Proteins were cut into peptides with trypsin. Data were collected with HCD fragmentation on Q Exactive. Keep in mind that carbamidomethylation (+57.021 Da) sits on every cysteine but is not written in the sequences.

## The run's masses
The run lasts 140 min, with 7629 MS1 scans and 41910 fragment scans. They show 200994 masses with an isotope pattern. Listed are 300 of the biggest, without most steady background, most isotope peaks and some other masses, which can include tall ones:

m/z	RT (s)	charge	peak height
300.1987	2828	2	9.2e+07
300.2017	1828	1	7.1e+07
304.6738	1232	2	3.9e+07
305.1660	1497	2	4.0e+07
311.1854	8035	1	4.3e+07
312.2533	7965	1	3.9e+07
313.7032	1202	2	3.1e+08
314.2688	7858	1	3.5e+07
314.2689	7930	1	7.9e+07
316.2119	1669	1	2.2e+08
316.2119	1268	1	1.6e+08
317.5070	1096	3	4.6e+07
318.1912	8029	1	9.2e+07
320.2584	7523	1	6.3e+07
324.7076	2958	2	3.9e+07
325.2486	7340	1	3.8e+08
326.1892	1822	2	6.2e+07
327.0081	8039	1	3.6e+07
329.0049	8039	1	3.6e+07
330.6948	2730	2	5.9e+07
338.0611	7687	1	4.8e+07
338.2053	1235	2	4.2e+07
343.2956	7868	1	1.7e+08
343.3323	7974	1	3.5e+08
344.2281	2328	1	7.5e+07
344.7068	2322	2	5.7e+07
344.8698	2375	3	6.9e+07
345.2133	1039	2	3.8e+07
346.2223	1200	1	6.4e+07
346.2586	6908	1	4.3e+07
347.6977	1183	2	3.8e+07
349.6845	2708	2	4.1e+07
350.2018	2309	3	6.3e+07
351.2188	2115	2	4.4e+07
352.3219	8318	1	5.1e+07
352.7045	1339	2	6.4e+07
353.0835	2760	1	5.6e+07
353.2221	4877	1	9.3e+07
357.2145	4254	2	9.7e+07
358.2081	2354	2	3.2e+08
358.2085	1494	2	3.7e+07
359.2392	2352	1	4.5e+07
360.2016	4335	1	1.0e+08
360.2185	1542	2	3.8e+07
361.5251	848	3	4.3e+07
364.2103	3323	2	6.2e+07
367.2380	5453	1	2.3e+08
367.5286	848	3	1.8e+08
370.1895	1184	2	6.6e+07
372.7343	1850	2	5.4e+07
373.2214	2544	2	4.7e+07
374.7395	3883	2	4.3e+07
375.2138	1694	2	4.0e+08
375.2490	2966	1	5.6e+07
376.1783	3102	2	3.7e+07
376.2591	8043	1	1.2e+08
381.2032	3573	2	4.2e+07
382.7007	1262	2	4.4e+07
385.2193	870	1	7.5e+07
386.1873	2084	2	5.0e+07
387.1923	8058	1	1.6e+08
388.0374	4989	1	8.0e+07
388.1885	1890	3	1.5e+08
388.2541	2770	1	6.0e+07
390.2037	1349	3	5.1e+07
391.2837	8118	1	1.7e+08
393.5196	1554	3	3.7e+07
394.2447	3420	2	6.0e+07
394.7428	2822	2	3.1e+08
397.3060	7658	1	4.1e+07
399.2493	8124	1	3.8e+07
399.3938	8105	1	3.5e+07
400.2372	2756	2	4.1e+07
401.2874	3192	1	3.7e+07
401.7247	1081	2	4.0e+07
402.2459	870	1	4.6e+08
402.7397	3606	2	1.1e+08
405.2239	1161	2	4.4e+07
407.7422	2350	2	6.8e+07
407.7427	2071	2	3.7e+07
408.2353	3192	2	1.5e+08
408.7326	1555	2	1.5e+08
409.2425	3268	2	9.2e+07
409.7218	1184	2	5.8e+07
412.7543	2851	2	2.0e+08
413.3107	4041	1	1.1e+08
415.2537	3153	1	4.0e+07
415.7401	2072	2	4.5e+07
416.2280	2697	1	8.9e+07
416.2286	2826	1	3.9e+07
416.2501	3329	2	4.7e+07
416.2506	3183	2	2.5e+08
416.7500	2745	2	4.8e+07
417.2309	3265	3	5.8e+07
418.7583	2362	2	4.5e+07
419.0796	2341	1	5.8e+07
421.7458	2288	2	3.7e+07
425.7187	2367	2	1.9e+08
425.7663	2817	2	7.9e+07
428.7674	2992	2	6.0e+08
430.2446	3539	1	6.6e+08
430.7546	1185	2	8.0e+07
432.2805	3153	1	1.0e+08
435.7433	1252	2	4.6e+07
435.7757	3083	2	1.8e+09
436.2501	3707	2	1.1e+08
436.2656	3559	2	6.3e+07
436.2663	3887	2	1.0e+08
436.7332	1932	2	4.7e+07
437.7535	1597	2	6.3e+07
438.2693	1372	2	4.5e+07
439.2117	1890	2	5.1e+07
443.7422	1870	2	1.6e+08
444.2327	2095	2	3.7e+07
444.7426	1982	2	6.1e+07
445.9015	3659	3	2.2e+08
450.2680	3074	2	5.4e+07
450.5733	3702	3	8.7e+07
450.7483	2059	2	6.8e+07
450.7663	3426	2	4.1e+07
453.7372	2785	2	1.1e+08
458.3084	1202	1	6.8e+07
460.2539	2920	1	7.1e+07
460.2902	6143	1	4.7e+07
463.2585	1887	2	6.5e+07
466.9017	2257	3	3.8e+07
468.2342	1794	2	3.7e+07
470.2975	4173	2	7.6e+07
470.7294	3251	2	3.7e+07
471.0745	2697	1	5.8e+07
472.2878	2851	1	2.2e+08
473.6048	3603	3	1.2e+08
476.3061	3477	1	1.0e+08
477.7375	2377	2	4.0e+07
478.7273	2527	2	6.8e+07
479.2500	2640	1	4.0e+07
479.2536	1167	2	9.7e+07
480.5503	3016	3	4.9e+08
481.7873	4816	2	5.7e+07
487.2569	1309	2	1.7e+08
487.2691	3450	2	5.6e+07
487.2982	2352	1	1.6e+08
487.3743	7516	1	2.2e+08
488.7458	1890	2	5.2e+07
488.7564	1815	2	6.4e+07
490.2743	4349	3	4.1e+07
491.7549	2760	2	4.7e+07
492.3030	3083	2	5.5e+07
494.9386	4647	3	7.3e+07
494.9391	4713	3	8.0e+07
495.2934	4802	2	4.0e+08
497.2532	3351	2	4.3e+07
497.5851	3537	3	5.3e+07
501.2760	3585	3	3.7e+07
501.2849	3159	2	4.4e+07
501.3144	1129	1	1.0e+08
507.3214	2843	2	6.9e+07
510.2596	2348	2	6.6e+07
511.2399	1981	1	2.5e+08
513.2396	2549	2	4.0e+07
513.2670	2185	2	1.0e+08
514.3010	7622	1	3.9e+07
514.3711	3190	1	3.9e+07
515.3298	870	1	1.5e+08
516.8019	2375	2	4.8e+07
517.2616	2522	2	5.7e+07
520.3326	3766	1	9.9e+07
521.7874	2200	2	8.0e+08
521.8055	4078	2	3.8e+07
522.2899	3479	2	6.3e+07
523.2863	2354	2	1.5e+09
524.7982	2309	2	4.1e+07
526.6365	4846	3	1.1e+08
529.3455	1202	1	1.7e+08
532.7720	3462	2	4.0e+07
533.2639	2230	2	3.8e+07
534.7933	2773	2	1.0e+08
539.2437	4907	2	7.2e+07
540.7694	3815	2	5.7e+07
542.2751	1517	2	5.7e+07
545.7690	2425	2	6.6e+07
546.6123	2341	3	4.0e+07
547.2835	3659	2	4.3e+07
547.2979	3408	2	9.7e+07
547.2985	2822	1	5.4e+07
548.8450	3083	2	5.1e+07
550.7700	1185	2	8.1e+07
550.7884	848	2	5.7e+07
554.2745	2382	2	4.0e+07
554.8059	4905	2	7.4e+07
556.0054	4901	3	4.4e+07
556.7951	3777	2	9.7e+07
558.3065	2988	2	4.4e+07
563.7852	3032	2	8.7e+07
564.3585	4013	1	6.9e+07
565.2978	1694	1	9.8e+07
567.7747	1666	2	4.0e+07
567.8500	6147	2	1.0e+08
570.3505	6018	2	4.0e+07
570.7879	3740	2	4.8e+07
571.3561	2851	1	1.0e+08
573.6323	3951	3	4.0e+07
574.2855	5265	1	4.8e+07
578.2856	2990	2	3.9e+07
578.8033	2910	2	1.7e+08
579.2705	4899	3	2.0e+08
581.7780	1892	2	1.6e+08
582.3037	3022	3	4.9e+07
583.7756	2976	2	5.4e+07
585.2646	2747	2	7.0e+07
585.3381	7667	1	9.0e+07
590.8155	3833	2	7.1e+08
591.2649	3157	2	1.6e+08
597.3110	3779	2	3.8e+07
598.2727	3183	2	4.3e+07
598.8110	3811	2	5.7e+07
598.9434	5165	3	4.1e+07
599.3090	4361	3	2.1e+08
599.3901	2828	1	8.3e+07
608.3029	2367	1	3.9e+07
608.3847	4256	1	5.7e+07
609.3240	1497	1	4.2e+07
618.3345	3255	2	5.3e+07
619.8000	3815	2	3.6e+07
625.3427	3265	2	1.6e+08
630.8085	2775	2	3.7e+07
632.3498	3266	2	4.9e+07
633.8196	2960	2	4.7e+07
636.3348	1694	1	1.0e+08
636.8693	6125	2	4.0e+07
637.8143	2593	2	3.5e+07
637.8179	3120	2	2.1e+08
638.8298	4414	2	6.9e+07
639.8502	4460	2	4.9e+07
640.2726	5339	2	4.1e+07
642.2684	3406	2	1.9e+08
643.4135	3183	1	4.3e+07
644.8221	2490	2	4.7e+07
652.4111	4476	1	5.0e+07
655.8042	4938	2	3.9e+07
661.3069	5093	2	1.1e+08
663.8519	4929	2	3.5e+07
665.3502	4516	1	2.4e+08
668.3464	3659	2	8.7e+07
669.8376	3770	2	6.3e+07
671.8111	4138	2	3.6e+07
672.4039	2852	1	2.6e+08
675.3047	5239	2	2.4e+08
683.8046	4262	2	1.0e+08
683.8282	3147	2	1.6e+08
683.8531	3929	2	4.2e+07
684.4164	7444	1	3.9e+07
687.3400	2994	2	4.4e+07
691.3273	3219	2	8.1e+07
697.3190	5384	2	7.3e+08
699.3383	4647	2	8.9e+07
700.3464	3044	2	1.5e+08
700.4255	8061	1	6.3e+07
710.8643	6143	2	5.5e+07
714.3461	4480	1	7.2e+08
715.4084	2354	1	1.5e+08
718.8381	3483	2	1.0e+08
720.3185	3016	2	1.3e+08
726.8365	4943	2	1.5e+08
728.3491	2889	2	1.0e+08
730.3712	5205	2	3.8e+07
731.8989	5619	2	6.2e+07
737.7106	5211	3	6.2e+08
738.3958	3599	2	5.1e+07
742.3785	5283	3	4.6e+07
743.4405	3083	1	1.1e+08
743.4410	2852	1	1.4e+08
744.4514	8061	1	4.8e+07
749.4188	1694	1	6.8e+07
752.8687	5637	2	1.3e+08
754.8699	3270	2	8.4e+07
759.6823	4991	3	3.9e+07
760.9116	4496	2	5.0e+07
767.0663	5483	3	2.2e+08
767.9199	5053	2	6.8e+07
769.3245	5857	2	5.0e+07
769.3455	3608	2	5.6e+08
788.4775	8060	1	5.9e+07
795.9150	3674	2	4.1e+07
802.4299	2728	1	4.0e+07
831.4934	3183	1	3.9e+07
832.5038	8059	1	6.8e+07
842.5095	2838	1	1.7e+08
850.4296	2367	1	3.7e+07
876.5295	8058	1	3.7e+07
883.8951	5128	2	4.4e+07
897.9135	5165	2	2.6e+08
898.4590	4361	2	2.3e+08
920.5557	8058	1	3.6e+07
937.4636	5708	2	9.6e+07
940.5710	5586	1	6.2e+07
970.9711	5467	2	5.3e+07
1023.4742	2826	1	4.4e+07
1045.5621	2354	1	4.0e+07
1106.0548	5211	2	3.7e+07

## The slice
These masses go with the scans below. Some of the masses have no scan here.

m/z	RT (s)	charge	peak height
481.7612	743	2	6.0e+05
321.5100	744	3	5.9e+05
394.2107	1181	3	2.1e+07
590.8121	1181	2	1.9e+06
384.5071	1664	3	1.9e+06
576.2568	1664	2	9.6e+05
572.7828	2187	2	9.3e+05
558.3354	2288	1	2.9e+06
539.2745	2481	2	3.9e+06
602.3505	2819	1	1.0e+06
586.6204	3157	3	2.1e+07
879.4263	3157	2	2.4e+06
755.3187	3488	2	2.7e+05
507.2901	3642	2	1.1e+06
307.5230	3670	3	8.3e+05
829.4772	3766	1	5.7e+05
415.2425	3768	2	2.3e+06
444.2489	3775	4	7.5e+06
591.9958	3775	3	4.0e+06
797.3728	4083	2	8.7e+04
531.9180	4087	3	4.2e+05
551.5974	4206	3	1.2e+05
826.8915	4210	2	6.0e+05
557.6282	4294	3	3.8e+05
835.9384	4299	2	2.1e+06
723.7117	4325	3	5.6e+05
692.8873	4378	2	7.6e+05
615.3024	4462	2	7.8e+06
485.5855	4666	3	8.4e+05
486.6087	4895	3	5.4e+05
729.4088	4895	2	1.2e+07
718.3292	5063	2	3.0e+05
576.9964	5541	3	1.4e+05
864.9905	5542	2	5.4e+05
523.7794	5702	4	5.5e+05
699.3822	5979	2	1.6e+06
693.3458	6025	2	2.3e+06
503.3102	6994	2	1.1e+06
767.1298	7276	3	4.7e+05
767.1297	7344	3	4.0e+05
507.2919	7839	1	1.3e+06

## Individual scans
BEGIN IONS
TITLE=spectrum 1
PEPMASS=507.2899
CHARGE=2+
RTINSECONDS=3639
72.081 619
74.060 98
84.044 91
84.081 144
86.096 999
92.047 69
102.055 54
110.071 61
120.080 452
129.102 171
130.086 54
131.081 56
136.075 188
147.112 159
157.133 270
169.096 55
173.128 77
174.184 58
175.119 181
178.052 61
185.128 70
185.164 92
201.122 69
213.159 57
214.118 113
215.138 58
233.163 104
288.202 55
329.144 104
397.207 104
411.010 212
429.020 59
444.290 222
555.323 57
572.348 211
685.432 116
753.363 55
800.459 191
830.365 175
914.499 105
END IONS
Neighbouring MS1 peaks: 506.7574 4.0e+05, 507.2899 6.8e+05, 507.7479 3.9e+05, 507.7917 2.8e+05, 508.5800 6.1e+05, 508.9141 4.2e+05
Suggested sequence: VNDLQGVLR, high
What each peak is:
  86.096 imm. L/I
  72.081 imm. V
  444.290 y4
  572.348 y5
  800.459 y7
  175.119 y1
  685.432 y6
  214.118 b2
  914.499 y8
  329.144 b3
  185.164 internal VL-CO
  84.044 imm. Q-NH3
  213.159 internal VL
  555.323 y5-NH3
  288.202 y2

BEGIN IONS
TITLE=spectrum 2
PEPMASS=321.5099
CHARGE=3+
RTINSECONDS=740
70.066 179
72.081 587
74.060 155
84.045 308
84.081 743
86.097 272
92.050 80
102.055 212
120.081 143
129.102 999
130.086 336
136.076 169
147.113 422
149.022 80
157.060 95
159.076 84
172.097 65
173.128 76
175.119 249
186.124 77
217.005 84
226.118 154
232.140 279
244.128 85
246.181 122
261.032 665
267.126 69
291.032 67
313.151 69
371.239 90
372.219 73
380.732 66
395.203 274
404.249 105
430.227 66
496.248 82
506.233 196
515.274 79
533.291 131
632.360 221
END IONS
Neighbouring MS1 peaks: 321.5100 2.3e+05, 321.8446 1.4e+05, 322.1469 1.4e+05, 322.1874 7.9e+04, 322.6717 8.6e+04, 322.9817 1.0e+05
Suggested sequence: SDKVEGTVK, high
What each peak is:
  129.102 y1-H2O
  84.081 imm. K-NH3
  72.081 imm. V
  147.113 y1
  130.086 y1-NH3
  84.045 imm. E-H2O
  632.360 y6
  102.055 imm. E
  74.060 y1^2+
  533.291 y5
  246.181 y2
  404.249 y4
  372.219 y7-NH3^2+
  313.151 b3-H2O
  380.732 y7^2+
  430.227 b4

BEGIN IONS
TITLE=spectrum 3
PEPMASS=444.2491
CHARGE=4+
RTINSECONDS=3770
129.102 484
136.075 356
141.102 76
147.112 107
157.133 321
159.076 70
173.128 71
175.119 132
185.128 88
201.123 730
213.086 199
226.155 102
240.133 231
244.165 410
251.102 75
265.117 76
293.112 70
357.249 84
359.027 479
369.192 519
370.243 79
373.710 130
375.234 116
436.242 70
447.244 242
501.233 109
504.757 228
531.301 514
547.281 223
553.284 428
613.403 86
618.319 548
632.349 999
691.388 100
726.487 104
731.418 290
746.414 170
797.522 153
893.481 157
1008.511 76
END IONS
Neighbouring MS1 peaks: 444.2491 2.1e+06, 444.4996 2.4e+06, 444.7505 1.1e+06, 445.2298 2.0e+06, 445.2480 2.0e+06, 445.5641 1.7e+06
Suggested sequence: ALKEAGDYEALQKLPK, fairly high
What each peak is:
  129.102 y1-H2O
  244.165 y2
  136.075 imm. Y
  157.133 a2
  797.522 y7
  147.112 y1
  726.487 y6
  226.155 y2-H2O
  185.128 b2
  613.403 y5
  357.249 y3

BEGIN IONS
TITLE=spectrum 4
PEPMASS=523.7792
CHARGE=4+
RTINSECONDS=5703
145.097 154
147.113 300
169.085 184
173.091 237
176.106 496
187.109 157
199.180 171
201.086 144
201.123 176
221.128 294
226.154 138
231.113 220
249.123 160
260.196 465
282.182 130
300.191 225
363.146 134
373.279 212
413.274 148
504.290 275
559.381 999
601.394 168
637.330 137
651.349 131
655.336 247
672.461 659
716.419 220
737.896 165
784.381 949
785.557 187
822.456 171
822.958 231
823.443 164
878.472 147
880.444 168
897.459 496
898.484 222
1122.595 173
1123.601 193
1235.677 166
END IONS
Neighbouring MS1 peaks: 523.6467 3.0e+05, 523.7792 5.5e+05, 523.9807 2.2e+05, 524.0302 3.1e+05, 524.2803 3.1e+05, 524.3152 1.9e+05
Suggested sequence: FTAEGITHIDYKDVELLK, high
What each peak is:
  260.196 y2
  147.113 y1
  221.128 a2
  504.290 y8^2+
  822.958 y14^2+ iso1
  716.419 y6
  231.113 b2-H2O
  373.279 y3
  1123.601 y9 iso1
  1122.595 y9
  822.456 y14^2+
  601.394 y5
  1235.677 y10
  249.123 b2
  878.472 y15-NH3^2+
  282.182 y7^3+

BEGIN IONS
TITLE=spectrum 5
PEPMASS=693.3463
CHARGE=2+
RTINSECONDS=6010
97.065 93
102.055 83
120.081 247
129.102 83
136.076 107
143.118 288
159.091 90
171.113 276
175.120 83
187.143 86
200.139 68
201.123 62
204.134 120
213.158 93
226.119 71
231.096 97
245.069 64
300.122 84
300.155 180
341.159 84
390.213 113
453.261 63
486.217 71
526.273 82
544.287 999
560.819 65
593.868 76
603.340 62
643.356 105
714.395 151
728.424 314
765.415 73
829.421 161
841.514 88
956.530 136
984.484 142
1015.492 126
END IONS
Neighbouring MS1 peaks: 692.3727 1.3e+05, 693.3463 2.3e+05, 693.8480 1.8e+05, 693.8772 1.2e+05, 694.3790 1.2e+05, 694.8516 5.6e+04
Suggested sequence: GLEAWDAVPGWGK, high
What each peak is:
  544.287 y5
  143.118 a2
  171.113 b2
  300.155 b3
  829.421 y8
  714.395 y7
  1015.492 y9
  204.134 y2
  390.213 y3
  643.356 y6
  159.091 imm. W
  341.159 internal PGW
  102.055 imm. E
  129.102 y1-H2O

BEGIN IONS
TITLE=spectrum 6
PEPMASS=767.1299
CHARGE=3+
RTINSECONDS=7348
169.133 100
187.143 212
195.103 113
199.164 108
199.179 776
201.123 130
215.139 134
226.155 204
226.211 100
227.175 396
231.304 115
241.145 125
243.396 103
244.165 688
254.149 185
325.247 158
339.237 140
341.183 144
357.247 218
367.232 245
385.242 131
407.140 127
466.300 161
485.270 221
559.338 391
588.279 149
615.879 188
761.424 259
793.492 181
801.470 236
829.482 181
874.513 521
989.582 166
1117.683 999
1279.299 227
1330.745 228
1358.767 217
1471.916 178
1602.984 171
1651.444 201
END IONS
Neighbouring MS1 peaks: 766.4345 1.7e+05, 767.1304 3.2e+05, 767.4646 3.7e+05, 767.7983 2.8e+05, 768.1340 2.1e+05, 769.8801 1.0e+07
Suggested sequence: LLGTVTIASGGVLPNIHSVLLPK, fairly high
What each peak is:
  1117.683 y10
  199.179 a2
  244.165 y2
  227.175 b2
  559.338 y10^2+
  367.232 b4-H2O
  801.470 y16^2+
  357.247 y3
  187.143 internal TI-CO
  226.155 y2-H2O
  615.879 y11^2+
  793.492 y7
  466.300 b5-H2O
  339.237 y3-H2O
  215.139 internal TI
  385.242 b4
  201.123 internal TV

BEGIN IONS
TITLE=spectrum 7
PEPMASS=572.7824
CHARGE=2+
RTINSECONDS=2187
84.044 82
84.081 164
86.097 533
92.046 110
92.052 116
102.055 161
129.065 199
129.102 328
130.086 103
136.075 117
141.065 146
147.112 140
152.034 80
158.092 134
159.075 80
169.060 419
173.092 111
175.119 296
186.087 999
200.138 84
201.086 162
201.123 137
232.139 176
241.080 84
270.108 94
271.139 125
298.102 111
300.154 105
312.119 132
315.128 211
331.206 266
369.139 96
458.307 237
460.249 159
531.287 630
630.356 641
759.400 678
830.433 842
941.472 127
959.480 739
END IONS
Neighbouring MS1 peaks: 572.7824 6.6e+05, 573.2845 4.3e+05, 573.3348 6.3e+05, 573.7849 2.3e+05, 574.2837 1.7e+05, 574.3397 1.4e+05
Suggested sequence: GQEAEVAEVGR, high
What each peak is:
  186.087 b2
  830.433 y8
  959.480 y9
  759.400 y7
  630.356 y6
  531.287 y5
  169.060 b2-NH3
  175.119 y1
  331.206 y3
  315.128 b3
  232.139 y2
  201.086 internal EA
  102.055 imm. E
  460.249 y4
  158.092 a2
  941.472 y9-H2O
  173.092 internal EA-CO
  298.102 b3-NH3
  300.154 internal AEV
  369.139 b4-NH3
  84.044 imm. E-H2O

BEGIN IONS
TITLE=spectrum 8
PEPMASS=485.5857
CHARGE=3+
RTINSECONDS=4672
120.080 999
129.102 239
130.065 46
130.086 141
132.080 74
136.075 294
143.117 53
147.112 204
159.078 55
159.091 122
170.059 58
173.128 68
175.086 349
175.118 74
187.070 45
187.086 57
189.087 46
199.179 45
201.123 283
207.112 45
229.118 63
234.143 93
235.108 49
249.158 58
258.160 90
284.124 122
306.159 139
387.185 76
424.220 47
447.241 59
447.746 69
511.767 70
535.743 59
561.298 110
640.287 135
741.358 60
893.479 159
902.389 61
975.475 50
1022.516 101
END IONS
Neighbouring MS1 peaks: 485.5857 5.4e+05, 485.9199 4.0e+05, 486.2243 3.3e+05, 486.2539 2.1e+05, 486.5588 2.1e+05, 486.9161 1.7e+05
Suggested sequence: FWVESE[+14.0157]NRFVK, very low; else FWVESENR[+14.0157]FVK, very low
The doubt is over which residue is modified.
What each peak is for the leading candidate:
  120.080 imm. F
  201.123 internal VE-CO
  129.102 y1-H2O
  147.112 y1
  893.479 y7
  130.086 y1-NH3
  306.159 a2
  159.091 imm. W
  561.298 y9^2+
  1022.516 y8
  511.767 y8^2+
  229.118 internal VE
  447.241 y7^2+

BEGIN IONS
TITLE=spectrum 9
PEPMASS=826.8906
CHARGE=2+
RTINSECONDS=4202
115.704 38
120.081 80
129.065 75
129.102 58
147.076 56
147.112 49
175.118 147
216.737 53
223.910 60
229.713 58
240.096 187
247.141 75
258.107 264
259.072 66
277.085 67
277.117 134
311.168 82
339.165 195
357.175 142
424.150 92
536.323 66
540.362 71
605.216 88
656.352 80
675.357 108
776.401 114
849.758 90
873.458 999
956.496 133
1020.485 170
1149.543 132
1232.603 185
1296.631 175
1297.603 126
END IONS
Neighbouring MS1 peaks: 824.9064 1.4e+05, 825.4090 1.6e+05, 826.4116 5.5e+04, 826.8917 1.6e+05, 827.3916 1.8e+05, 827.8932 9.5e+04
Suggested sequence: EQVFEM[+15.9949]PTGGAAIMR, high
What each peak is:
  873.458 y9
  258.107 b2
  339.165 b3-H2O
  240.096 b2-H2O
  1232.603 y12-CH4SO
  1020.485 y10
  175.118 y1
  357.175 b3
  277.117 internal FE
  956.496 y10-CH4SO
  1149.543 y11
  776.401 y8
  675.357 y7
  424.150 internal FEM[+15.9949]
  120.081 imm. F
  247.141 internal VF
  129.065 internal GA
  277.085 internal EM[+15.9949]
  259.072 internal EM[+15.9949]-H2O

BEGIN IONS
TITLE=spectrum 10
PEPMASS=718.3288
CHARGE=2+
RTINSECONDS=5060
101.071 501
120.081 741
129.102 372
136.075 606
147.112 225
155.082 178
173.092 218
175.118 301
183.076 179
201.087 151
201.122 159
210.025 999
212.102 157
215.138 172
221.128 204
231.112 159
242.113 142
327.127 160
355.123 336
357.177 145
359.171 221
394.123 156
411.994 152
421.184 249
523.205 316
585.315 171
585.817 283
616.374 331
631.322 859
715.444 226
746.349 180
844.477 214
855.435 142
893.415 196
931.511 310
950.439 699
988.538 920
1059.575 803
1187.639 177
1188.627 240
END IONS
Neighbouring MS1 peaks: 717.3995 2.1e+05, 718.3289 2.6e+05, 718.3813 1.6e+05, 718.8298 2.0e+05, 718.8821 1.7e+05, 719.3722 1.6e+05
Suggested sequence: EAGDLGFDPLGCGK, high
What each peak is:
  631.322 y6
  120.081 imm. F
  950.439 y9
  129.102 y1-H2O
  355.123 b4-H2O
  421.184 y4
  147.112 y1
  173.092 a2
  893.415 y8
  746.349 y7
  183.076 b2-H2O
  201.087 b2
  357.177 internal AGDL

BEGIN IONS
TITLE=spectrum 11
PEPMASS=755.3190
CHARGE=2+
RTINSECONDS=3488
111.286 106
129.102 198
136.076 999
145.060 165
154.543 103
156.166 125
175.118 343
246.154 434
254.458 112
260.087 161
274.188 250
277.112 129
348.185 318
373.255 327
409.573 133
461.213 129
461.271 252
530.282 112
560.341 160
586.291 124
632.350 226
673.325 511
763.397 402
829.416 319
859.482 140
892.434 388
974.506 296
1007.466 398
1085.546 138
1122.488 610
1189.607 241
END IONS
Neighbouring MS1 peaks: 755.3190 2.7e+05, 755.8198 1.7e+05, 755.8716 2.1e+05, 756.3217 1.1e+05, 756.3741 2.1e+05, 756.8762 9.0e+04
Suggested sequence: no confident match

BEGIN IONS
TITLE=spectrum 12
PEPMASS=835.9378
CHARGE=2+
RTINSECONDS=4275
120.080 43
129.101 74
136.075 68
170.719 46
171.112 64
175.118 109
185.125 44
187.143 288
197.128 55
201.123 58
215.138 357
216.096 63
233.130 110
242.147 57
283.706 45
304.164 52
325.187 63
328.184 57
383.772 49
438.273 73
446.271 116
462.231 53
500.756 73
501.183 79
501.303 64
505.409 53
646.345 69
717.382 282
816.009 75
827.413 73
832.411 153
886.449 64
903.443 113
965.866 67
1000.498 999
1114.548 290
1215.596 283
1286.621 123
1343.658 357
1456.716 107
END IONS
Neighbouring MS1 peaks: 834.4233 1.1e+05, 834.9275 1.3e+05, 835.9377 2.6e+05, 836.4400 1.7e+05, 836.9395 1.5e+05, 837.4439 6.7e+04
Suggested sequence: TLIGATNPADAAEGTIR, high
What each peak is:
  1000.498 y10
  215.138 b2
  1343.658 y14
  1114.548 y11
  187.143 a2
  1215.596 y12
  717.382 y7
  832.411 y8
  1286.621 y13
  446.271 y4
  903.443 y9
  175.118 y1
  1456.716 y15
  500.756 y10^2+
  438.273 b5-H2O
  827.413 prec-NH3^2+
  646.345 y6
  171.112 internal IG
  216.096 internal TN
  242.147 internal IGA
  197.128 b2-H2O

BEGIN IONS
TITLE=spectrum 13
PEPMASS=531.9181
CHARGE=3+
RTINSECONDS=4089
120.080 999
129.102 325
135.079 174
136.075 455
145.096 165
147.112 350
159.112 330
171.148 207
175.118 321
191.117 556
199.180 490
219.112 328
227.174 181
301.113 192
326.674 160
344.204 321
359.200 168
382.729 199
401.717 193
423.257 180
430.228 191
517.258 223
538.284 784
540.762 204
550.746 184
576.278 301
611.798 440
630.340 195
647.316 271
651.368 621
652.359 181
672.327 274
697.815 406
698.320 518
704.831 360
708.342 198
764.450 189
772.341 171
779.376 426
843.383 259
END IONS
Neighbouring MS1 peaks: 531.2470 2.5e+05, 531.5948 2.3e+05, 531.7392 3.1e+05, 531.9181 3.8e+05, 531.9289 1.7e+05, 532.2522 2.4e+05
Suggested sequence: ANDAAAYDDWVRAR, high
What each peak is:
  136.075 imm. Y
  611.798 y10^2+
  704.831 y12^2+
  344.204 y5^2+
  175.118 y1
  576.278 y9^2+
  647.316 y11^2+
  540.762 y8^2+
  401.717 y6^2+
  301.113 b3

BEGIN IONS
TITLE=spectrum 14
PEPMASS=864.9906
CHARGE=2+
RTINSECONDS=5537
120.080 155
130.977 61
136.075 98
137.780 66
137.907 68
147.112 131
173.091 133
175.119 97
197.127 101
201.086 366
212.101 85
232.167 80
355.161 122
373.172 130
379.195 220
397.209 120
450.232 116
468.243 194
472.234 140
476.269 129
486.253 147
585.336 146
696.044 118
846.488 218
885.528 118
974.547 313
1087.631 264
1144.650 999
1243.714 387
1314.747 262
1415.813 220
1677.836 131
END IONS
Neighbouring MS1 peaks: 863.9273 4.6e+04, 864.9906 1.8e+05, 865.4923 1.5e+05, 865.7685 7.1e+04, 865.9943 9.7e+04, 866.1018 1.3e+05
Suggested sequence: EALTAVGIQGLTVTEVK, high
What each peak is:
  1144.650 y11
  1243.714 y12
  201.086 b2
  974.547 y9
  1087.631 y10
  1314.747 y13
  1415.813 y14
  846.488 y8
  468.243 b5-H2O
  486.253 b5
  173.091 a2
  147.112 y1
  476.269 y4
  397.209 b4-H2O

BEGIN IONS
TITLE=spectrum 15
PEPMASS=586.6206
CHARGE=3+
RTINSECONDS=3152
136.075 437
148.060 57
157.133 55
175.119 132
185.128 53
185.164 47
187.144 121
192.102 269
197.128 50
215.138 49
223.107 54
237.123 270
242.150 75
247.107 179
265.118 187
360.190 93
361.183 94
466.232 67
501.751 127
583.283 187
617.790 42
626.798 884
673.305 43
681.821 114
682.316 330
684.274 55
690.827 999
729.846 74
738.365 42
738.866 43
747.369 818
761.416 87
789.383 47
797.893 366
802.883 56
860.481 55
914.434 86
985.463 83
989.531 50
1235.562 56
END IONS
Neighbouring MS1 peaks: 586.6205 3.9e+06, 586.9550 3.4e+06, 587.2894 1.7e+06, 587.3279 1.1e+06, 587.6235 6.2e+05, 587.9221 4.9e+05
Suggested sequence: YTIQSYASTRPEGER, high
What each peak is:
  690.827 y12^2+
  626.798 y11^2+
  747.369 y13^2+
  136.075 imm. Y
  797.893 y14^2+
  682.316 y12-NH3^2+
  237.123 a2
  583.283 y10^2+
  265.118 b2
  247.107 b2-H2O
  175.119 y1
  501.751 y9^2+
  187.144 internal TI-CO
  681.821 y12-H2O^2+
  361.183 y3
  360.190 b3-H2O
  985.463 y9-NH3
  242.150 internal IQ
  466.232 y8^2+
  1235.562 y11-NH3
  197.128 internal TI-H2O
  215.138 internal TI
  789.383 y14-NH3^2+
  738.866 y13-H2O^2+ iso1
  738.365 y13-H2O^2+
  617.790 y11-H2O^2+

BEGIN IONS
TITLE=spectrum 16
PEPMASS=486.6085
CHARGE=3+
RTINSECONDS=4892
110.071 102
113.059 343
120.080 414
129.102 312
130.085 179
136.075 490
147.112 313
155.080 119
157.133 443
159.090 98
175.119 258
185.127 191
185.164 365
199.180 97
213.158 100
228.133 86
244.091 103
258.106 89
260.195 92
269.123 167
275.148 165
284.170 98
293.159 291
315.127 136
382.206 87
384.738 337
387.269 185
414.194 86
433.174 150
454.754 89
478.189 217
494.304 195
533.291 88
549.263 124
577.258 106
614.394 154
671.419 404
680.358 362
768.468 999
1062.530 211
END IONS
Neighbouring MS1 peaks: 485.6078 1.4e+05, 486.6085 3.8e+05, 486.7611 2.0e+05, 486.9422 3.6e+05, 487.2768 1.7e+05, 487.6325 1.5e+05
Suggested sequence: FGGESVIPGNIIVR, fairly high; else YGGEAVIPGNIIVR, very low
Different peptides fit this precursor.
What each peak is for the leading candidate:
  768.468 y7
  120.080 imm. F
  671.419 y6
  384.738 y7^2+
  175.119 y1
  478.189 b5
  387.269 y3
  269.123 internal PGN
  614.394 y5
  549.263 a6
  577.258 b6
  244.091 internal GGE
  382.206 internal IPGN

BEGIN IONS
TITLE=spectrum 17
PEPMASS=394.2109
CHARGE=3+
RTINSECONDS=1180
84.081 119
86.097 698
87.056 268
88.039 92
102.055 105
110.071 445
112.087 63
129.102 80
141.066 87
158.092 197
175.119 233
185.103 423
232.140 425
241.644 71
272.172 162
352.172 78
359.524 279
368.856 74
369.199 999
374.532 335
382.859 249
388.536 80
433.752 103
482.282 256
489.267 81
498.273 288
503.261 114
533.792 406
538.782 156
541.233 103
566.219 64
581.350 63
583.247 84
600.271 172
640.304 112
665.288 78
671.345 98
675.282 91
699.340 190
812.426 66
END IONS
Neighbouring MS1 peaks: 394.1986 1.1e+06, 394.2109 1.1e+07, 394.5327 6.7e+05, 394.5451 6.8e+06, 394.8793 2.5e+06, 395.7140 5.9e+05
Suggested sequence: NAEREVIHGR, high
What each peak is:
  369.199 y3
  86.097 imm. L/I
  110.071 imm. H
  232.140 y2
  185.103 y3^2+
  533.792 y9^2+
  498.273 y8^2+
  87.056 a1
  482.282 y4
  175.119 y1
  158.092 a2
  699.340 b6
  600.271 b5
  102.055 imm. E
  433.752 y7^2+
  671.345 a6
  583.247 b5-NH3
  489.267 y8-H2O^2+
  388.536 prec-NH3^3+
  352.172 y3-NH3
  241.644 y4^2+
  812.426 b7
  581.350 y5
  112.087 imm. R-NH3

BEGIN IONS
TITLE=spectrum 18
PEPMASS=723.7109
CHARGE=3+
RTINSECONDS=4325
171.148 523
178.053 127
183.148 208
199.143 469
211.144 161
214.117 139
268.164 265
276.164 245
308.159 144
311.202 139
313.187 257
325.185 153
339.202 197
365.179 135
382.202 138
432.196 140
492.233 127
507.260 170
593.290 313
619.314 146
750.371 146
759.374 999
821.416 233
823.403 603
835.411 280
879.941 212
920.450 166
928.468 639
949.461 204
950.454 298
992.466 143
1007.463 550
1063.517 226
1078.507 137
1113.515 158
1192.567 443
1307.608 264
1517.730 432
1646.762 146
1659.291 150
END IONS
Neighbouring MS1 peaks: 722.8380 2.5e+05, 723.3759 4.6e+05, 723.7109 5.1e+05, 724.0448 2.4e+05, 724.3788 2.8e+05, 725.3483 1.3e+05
Suggested sequence: VVNPLGAPIDGKGDIESTETR as its M+1 isotope, high
What each peak is:
  759.374 y14^2+
  928.468 y18^2+
  823.403 y16^2+
  1007.463 y9
  171.148 a2
  199.143 b2
  1192.567 y11
  1517.730 y14
  593.290 y5
  950.454 y8
  835.411 y7
  268.164 internal PLG
  1307.608 y12
  313.187 b3
  276.164 y2
  879.941 y17^2+
  183.148 internal PL-CO
  339.202 internal PLGA
  211.144 internal PL
  325.185 internal NPL
  619.314 y18^3+
  750.371 y14-H2O^2+
  214.117 internal VN

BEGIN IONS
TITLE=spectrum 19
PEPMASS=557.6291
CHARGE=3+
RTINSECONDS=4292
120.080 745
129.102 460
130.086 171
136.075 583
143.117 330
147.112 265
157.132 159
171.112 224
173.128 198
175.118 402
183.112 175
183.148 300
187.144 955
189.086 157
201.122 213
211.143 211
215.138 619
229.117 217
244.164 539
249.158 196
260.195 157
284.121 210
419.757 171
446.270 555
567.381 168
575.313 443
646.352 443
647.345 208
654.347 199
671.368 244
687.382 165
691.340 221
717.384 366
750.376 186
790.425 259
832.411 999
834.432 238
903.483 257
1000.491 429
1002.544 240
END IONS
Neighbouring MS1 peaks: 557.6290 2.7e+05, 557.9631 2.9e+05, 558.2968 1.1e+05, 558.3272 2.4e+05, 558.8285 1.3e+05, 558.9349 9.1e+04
The same neutral mass as scan 12, in a different charge state and at about the same time. Recurring here: that scan's b2, y1, y4, y6, y7, y8 and y10.
Suggested sequence: TLIGATNPADAAEGTIR, high
What each peak is:
  832.411 y8
  187.144 a2
  215.138 b2
  446.270 y4
  646.352 y6
  575.313 y5
  1000.491 y10
  175.118 y1
  717.384 y7
  143.117 internal IG-CO
  671.368 b7
  171.112 internal IG
  284.121 internal PAD
  654.347 b7-NH3

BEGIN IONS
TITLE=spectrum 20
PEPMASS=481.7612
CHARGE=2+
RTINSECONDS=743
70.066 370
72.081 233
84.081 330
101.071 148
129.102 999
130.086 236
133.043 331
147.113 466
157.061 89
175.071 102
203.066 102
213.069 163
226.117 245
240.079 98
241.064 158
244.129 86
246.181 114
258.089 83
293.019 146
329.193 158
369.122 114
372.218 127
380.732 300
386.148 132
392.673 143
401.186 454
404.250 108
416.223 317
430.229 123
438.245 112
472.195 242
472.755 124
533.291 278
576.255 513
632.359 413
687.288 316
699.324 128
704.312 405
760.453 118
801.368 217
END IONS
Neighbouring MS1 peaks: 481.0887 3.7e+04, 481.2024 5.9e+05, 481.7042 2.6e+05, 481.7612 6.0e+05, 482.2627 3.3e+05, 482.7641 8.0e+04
Same neutral mass as scan 2, in a different charge state and at about the same time. The peaks in common include that scan's b4, y1, y2, y4, y5, y6 and y7^2+.
Suggested sequence: SDKVEGTVK, high
What each peak is:
  129.102 y1-H2O
  147.113 y1
  632.359 y6
  84.081 imm. K-NH3
  380.732 y7^2+
  533.291 y5
  130.086 y1-NH3
  72.081 imm. V
  699.324 b7-H2O
  372.218 y7-NH3^2+
  472.755 prec-H2O^2+
  430.229 b4
  760.453 y7
  246.181 y2
  438.245 y8^2+
  404.250 y4
  175.071 a2
  203.066 b2

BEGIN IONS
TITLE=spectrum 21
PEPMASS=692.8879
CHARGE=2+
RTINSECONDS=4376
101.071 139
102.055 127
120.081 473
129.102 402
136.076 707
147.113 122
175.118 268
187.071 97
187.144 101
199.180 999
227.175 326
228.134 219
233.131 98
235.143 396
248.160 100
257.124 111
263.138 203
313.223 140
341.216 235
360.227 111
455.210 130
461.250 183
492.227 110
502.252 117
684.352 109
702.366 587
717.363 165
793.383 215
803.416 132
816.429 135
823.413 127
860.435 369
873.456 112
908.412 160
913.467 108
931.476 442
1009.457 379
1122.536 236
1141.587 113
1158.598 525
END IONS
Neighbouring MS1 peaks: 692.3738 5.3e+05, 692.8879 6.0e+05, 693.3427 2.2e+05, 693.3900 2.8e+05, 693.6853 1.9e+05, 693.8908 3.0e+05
Suggested sequence: IIGGIAGTPLEDTK, high
What each peak is:
  199.180 a2
  702.366 y6
  1158.598 y12
  931.476 y9
  129.102 y1-H2O
  860.435 y8
  227.175 b2
  341.216 b4
  228.134 internal IGG
  313.223 a4
  803.416 y7
  455.210 internal PLED
  102.055 imm. E
  147.113 y1
  1141.587 y12-NH3
  492.227 y4
  684.352 y6-H2O
  913.467 y9-H2O
  248.160 y2

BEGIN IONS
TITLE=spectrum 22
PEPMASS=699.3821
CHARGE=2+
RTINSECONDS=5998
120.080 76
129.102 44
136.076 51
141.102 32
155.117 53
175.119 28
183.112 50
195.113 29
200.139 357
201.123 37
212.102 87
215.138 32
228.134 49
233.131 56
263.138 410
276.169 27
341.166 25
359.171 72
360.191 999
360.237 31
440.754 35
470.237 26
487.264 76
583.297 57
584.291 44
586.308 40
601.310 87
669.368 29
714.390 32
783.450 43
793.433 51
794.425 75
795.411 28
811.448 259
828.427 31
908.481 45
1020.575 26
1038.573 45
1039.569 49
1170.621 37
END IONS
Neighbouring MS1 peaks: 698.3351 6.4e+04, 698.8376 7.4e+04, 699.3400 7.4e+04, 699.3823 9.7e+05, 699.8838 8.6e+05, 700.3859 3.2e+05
Suggested sequence: NIPNFKNPLPPF, high
What each peak is:
  360.191 y3
  263.138 y2
  200.139 a2
  212.102 internal PN
  601.310 internal PNFKN
  487.264 internal PNFK
  120.080 imm. F
  359.171 internal PNF
  228.134 b2
  1039.569 b9 iso1
  1038.573 b9
  1170.621 y10
  714.390 b6
  828.427 b7
  195.113 internal PP
  276.169 internal FK

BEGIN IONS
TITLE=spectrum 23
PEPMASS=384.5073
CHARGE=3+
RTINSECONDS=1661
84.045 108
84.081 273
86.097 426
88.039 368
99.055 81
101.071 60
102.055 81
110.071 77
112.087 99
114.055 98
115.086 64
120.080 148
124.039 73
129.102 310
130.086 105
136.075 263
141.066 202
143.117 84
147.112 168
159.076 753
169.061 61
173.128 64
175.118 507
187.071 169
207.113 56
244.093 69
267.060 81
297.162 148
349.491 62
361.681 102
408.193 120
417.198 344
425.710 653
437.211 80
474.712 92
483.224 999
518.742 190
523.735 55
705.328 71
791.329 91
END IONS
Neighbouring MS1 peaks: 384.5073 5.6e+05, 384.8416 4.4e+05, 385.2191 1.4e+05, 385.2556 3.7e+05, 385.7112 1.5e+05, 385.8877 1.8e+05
Suggested sequence: DADQERFDR, high
What each peak is:
  483.224 y7^2+
  159.076 a2
  425.710 y6^2+
  175.118 y1
  88.039 a1
  417.198 y6-NH3^2+
  518.742 y8^2+
  187.071 b2
  120.080 imm. F
  297.162 y4^2+
  84.045 imm. E-H2O
  361.681 y5^2+
  112.087 imm. R-NH3
  474.712 y7-NH3^2+
  102.055 imm. E
  437.211 y3
  705.328 y5-NH3
  244.093 internal DQ
  169.061 b2-H2O
  101.071 imm. Q

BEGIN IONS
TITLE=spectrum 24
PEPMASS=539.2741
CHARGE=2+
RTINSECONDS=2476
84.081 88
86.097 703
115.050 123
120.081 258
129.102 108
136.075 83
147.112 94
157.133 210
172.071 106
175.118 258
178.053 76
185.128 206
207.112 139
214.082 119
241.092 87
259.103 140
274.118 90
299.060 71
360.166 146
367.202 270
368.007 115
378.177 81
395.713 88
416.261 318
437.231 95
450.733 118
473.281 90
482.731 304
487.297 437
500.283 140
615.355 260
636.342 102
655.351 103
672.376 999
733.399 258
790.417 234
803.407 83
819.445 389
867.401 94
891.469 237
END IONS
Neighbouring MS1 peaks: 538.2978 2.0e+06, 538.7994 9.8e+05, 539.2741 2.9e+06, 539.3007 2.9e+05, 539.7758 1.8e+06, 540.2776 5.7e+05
Suggested sequence: GGGSFGQAGAIR, high
What each peak is:
  672.376 y7
  86.097 imm. L/I
  487.297 y5
  819.445 y8
  416.261 y4
  615.355 y6
  120.081 imm. F
  175.118 y1
  157.133 internal AI-CO
  185.128 internal AI
  259.103 b4
  115.050 b2
  172.071 b3
  655.351 y7-NH3
  241.092 b4-H2O

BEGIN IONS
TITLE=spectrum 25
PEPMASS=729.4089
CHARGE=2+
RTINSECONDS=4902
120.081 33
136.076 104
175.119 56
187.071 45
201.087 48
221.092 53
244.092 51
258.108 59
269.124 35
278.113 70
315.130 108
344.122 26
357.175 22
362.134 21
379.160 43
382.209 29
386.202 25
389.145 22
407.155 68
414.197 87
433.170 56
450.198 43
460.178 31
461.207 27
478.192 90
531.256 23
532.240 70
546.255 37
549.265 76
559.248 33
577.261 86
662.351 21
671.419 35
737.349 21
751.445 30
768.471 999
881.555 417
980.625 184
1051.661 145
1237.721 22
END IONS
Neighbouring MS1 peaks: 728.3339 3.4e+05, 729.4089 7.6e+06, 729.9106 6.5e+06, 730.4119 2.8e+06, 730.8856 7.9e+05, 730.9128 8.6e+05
Suggested sequence: YGGEAVIPGNIIVR, high
What each peak is:
  768.471 y7
  881.555 y8
  980.625 y9
  1051.661 y10
  315.130 internal GGEA
  136.076 imm. Y
  478.192 b5
  577.261 b6
  549.265 a6
  278.113 b3
  407.155 b4
  258.108 internal GEA
  175.119 y1
  221.092 b2
  244.092 internal GGE
  201.087 internal EA
  187.071 internal GE
  450.198 a5
  379.160 a4
  269.124 internal PGN
  671.419 y6
  559.248 b6-H2O
  460.178 b5-H2O
  751.445 y7-NH3
  382.209 internal IPGN
  357.175 internal GEAV
  389.145 b4-H2O
  1237.721 y12

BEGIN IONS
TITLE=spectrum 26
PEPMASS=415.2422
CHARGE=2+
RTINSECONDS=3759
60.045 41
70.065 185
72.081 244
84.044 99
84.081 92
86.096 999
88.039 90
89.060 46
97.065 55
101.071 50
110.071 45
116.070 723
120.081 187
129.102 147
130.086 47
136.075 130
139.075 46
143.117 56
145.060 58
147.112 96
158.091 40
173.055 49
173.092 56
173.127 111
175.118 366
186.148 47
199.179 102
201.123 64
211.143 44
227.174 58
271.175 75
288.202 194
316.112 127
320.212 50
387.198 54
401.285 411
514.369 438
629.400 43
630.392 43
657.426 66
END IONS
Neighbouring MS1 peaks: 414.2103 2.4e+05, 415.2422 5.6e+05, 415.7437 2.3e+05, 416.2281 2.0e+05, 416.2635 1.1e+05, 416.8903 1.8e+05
Suggested sequence: DGE[+14.0157]IILR, fairly high
What each peak is:
  86.096 imm. L/I
  514.369 y4
  401.285 y3
  175.118 y1
  288.202 y2
  316.112 b3
  199.179 internal II-CO
  88.039 a1
  271.175 y2-NH3
  657.426 y5
  227.174 internal II
  145.060 a2
  320.212 y5-H2O^2+
  173.055 b2
  158.091 y1-NH3

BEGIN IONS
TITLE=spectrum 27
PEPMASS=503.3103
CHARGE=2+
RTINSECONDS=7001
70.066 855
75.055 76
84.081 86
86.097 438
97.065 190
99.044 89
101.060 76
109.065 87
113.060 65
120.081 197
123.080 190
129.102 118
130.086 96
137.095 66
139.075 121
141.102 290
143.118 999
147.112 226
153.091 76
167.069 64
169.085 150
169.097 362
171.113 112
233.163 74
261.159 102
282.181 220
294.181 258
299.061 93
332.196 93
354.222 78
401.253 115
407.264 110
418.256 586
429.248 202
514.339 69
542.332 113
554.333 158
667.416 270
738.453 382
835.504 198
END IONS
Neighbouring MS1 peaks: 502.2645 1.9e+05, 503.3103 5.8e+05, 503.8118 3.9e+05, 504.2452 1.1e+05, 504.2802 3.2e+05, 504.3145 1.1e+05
Suggested sequence: GIPALFIFK, low; else GIPALFLFK, low
These differ only by I and L, which have the same mass.
What each peak is for the leading candidate:
  143.118 a2
  70.066 imm. P
  418.256 y7^2+
  86.097 imm. L/I
  738.453 y6
  169.097 internal PA
  141.102 internal PA-CO
  667.416 y5
  294.181 y2
  147.112 y1
  282.181 internal IPA
  429.248 internal PALF
  835.504 y7
  120.081 imm. F
  554.333 y4
  129.102 y1-H2O
  542.332 internal PALFI
  171.113 b2
  407.264 y3
  261.159 internal LF
  130.086 y1-NH3
  332.196 internal ALF
  84.081 imm. K-NH3
  233.163 internal LF-CO

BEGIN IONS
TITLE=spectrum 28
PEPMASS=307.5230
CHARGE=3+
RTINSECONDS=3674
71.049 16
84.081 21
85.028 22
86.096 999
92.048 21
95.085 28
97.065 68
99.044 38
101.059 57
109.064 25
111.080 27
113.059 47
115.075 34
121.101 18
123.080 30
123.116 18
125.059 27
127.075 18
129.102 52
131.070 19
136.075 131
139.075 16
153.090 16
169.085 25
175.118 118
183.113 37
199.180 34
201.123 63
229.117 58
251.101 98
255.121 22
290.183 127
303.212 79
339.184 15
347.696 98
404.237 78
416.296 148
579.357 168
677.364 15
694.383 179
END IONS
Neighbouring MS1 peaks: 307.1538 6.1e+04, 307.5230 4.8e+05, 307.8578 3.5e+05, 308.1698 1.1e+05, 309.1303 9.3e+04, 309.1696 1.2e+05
Suggested sequence: IIDYIKR, very low; else LLDYIKR, very low; else LLDYLKR, very low; else IIDYLKR, very low
These differ only by I and L, which have the same mass.
What each peak is for the leading candidate:
  86.096 imm. L/I
  694.383 y5
  579.357 y4
  416.296 y3
  136.075 imm. Y
  290.183 y4^2+
  175.118 y1
  347.696 y5^2+
  303.212 y2
  404.237 y6^2+
  201.123 internal ID-CO
  229.117 internal ID
  199.180 a2
  84.081 imm. K-NH3
  339.184 y5-NH3^2+
  677.364 y5-NH3

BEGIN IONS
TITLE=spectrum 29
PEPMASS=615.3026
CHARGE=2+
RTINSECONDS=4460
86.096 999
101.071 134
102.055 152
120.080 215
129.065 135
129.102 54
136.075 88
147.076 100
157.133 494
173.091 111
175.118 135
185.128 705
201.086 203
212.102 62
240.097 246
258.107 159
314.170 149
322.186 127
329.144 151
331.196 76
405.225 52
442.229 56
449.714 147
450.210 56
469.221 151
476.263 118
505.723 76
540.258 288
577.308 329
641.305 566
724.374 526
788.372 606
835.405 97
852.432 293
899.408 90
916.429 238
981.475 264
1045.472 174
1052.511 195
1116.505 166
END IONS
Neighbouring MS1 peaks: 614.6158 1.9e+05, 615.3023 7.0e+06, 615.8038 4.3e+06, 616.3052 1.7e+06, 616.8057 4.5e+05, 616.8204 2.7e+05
Suggested sequence: no peptide assigned

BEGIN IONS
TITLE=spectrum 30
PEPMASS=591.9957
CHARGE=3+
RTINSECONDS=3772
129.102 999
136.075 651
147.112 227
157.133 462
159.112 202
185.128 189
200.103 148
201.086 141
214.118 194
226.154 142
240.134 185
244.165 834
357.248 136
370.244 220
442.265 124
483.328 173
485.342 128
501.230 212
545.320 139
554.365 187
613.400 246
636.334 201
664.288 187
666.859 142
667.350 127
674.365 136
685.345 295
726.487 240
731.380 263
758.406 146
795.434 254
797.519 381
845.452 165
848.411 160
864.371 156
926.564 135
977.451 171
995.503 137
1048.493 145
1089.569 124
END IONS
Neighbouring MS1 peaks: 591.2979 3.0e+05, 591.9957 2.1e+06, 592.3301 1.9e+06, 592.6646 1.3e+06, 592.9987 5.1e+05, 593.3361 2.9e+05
Same neutral mass as scan 3, in a different charge state and at about the same time. The peaks in common include that scan's b2, y1, y2, y3, y5, y6 and y7.
Suggested sequence: ALKEAGDYEALQKLPK, high
What each peak is:
  129.102 y1-H2O
  244.165 y2
  136.075 imm. Y
  157.133 a2
  797.519 y7
  685.345 b7
  731.380 y13^2+
  795.434 y14^2+
  613.400 y5
  726.487 y6
  147.112 y1
  370.244 internal LQK
  185.128 b2
  483.328 internal LQKL
  977.451 b9
  848.411 b8
  1048.493 b10
  226.154 y2-H2O
  666.859 y12^2+
  201.086 internal EA
  545.320 y9^2+
  357.248 y3
  926.564 y8
  485.342 y4
  442.265 b4

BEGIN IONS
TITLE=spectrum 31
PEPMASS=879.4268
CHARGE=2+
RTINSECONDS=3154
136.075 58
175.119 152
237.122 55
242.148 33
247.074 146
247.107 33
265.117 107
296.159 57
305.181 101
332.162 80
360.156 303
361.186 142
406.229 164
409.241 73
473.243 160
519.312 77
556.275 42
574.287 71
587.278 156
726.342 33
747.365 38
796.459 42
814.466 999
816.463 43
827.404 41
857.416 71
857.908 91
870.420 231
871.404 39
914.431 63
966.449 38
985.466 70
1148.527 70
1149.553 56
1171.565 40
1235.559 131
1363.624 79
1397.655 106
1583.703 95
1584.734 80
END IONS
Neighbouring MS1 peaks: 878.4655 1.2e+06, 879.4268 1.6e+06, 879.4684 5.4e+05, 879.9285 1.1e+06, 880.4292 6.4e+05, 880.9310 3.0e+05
Same neutral mass as scan 15, in a different charge state and at about the same time. Recurring here: that scan's b2, y1, y3 and y13^2+.
Suggested sequence: YTIQSYASTRPEGER, fairly high
What each peak is:
  870.420 prec-H2O^2+
  587.278 y5
  175.119 y1
  361.186 y3
  1235.559 y11-NH3
  265.117 b2
  1397.655 b12
  1583.703 b14
  1363.624 y12-NH3
  574.287 y10-H2O^2+
  985.466 y9-NH3
  1148.527 y10-NH3
  914.431 b8
  136.075 imm. Y
  237.122 a2
  827.404 b7
  1171.565 b10
  747.365 y13^2+
  247.107 b2-H2O
  726.342 y6-NH3

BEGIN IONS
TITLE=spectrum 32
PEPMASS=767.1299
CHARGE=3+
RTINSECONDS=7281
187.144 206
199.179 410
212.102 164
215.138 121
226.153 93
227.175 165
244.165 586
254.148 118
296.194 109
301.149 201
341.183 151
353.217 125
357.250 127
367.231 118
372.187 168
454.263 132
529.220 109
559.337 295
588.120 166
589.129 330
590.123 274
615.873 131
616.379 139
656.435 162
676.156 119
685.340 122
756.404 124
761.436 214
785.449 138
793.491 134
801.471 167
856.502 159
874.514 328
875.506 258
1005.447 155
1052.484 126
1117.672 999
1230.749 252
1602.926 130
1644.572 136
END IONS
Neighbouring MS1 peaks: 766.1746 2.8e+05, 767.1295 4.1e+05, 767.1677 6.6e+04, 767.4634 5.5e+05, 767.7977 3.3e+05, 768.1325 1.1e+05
The same precursor as scan 6. Shared peaks include that scan's b2, y2, y3, y7, y10, y10^2+, y11^2+ and y16^2+.
Suggested sequence: LLGTVTIASGGVLPNIHSVLLPK, fairly high
What each peak is:
  1117.672 y10
  244.165 y2
  199.179 a2
  559.337 y10^2+
  1230.749 y11
  187.144 internal TI-CO
  301.149 internal SGGV
  801.471 y16^2+
  227.175 b2
  212.102 internal PN
  656.435 y6
  856.502 b9
  616.379 y11^2+ iso1
  793.491 y7
  615.873 y11^2+
  357.250 y3
  215.138 internal TI
  367.231 b4-H2O
  226.153 y2-H2O

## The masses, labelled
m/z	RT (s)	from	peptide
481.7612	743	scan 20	SDKVEGTVK
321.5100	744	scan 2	SDKVEGTVK
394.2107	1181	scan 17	NAEREVIHGR
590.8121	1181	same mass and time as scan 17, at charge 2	NAEREVIHGR
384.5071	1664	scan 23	DADQERFDR
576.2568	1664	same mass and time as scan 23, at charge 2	DADQERFDR
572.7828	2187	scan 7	GQEAEVAEVGR
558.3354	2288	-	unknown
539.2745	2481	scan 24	GGGSFGQAGAIR
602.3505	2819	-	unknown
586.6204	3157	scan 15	YTIQSYASTRPEGER
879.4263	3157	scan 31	YTIQSYASTRPEGER
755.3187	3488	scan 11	unknown
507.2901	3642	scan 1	VNDLQGVLR
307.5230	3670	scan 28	IIDYIKR (I or L uncertain)
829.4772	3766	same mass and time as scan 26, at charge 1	DGE[+14.0157]IILR
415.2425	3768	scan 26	DGE[+14.0157]IILR
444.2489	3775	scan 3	ALKEAGDYEALQKLPK
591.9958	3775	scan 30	ALKEAGDYEALQKLPK
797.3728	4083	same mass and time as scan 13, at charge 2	ANDAAAYDDWVRAR
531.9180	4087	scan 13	ANDAAAYDDWVRAR
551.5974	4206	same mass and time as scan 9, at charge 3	EQVFEM[+15.9949]PTGGAAIMR
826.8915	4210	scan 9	EQVFEM[+15.9949]PTGGAAIMR
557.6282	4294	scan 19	TLIGATNPADAAEGTIR
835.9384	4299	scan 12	TLIGATNPADAAEGTIR
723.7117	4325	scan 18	VVNPLGAPIDGKGDIESTETR as its M+1 isotope
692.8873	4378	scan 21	IIGGIAGTPLEDTK
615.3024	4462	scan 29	unknown
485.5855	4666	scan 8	FWVESE[+14.0157]NRFVK (only a guess)
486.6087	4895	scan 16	FGGESVIPGNIIVR
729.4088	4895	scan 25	YGGEAVIPGNIIVR
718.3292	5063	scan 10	EAGDLGFDPLGCGK
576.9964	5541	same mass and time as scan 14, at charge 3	EALTAVGIQGLTVTEVK
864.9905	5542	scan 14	EALTAVGIQGLTVTEVK
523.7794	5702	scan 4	FTAEGITHIDYKDVELLK
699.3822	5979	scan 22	NIPNFKNPLPPF
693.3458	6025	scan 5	GLEAWDAVPGWGK
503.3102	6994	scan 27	GIPALFIFK (I or L uncertain)
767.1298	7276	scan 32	LLGTVTIASGGVLPNIHSVLLPK
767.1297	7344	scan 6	LLGTVTIASGGVLPNIHSVLLPK
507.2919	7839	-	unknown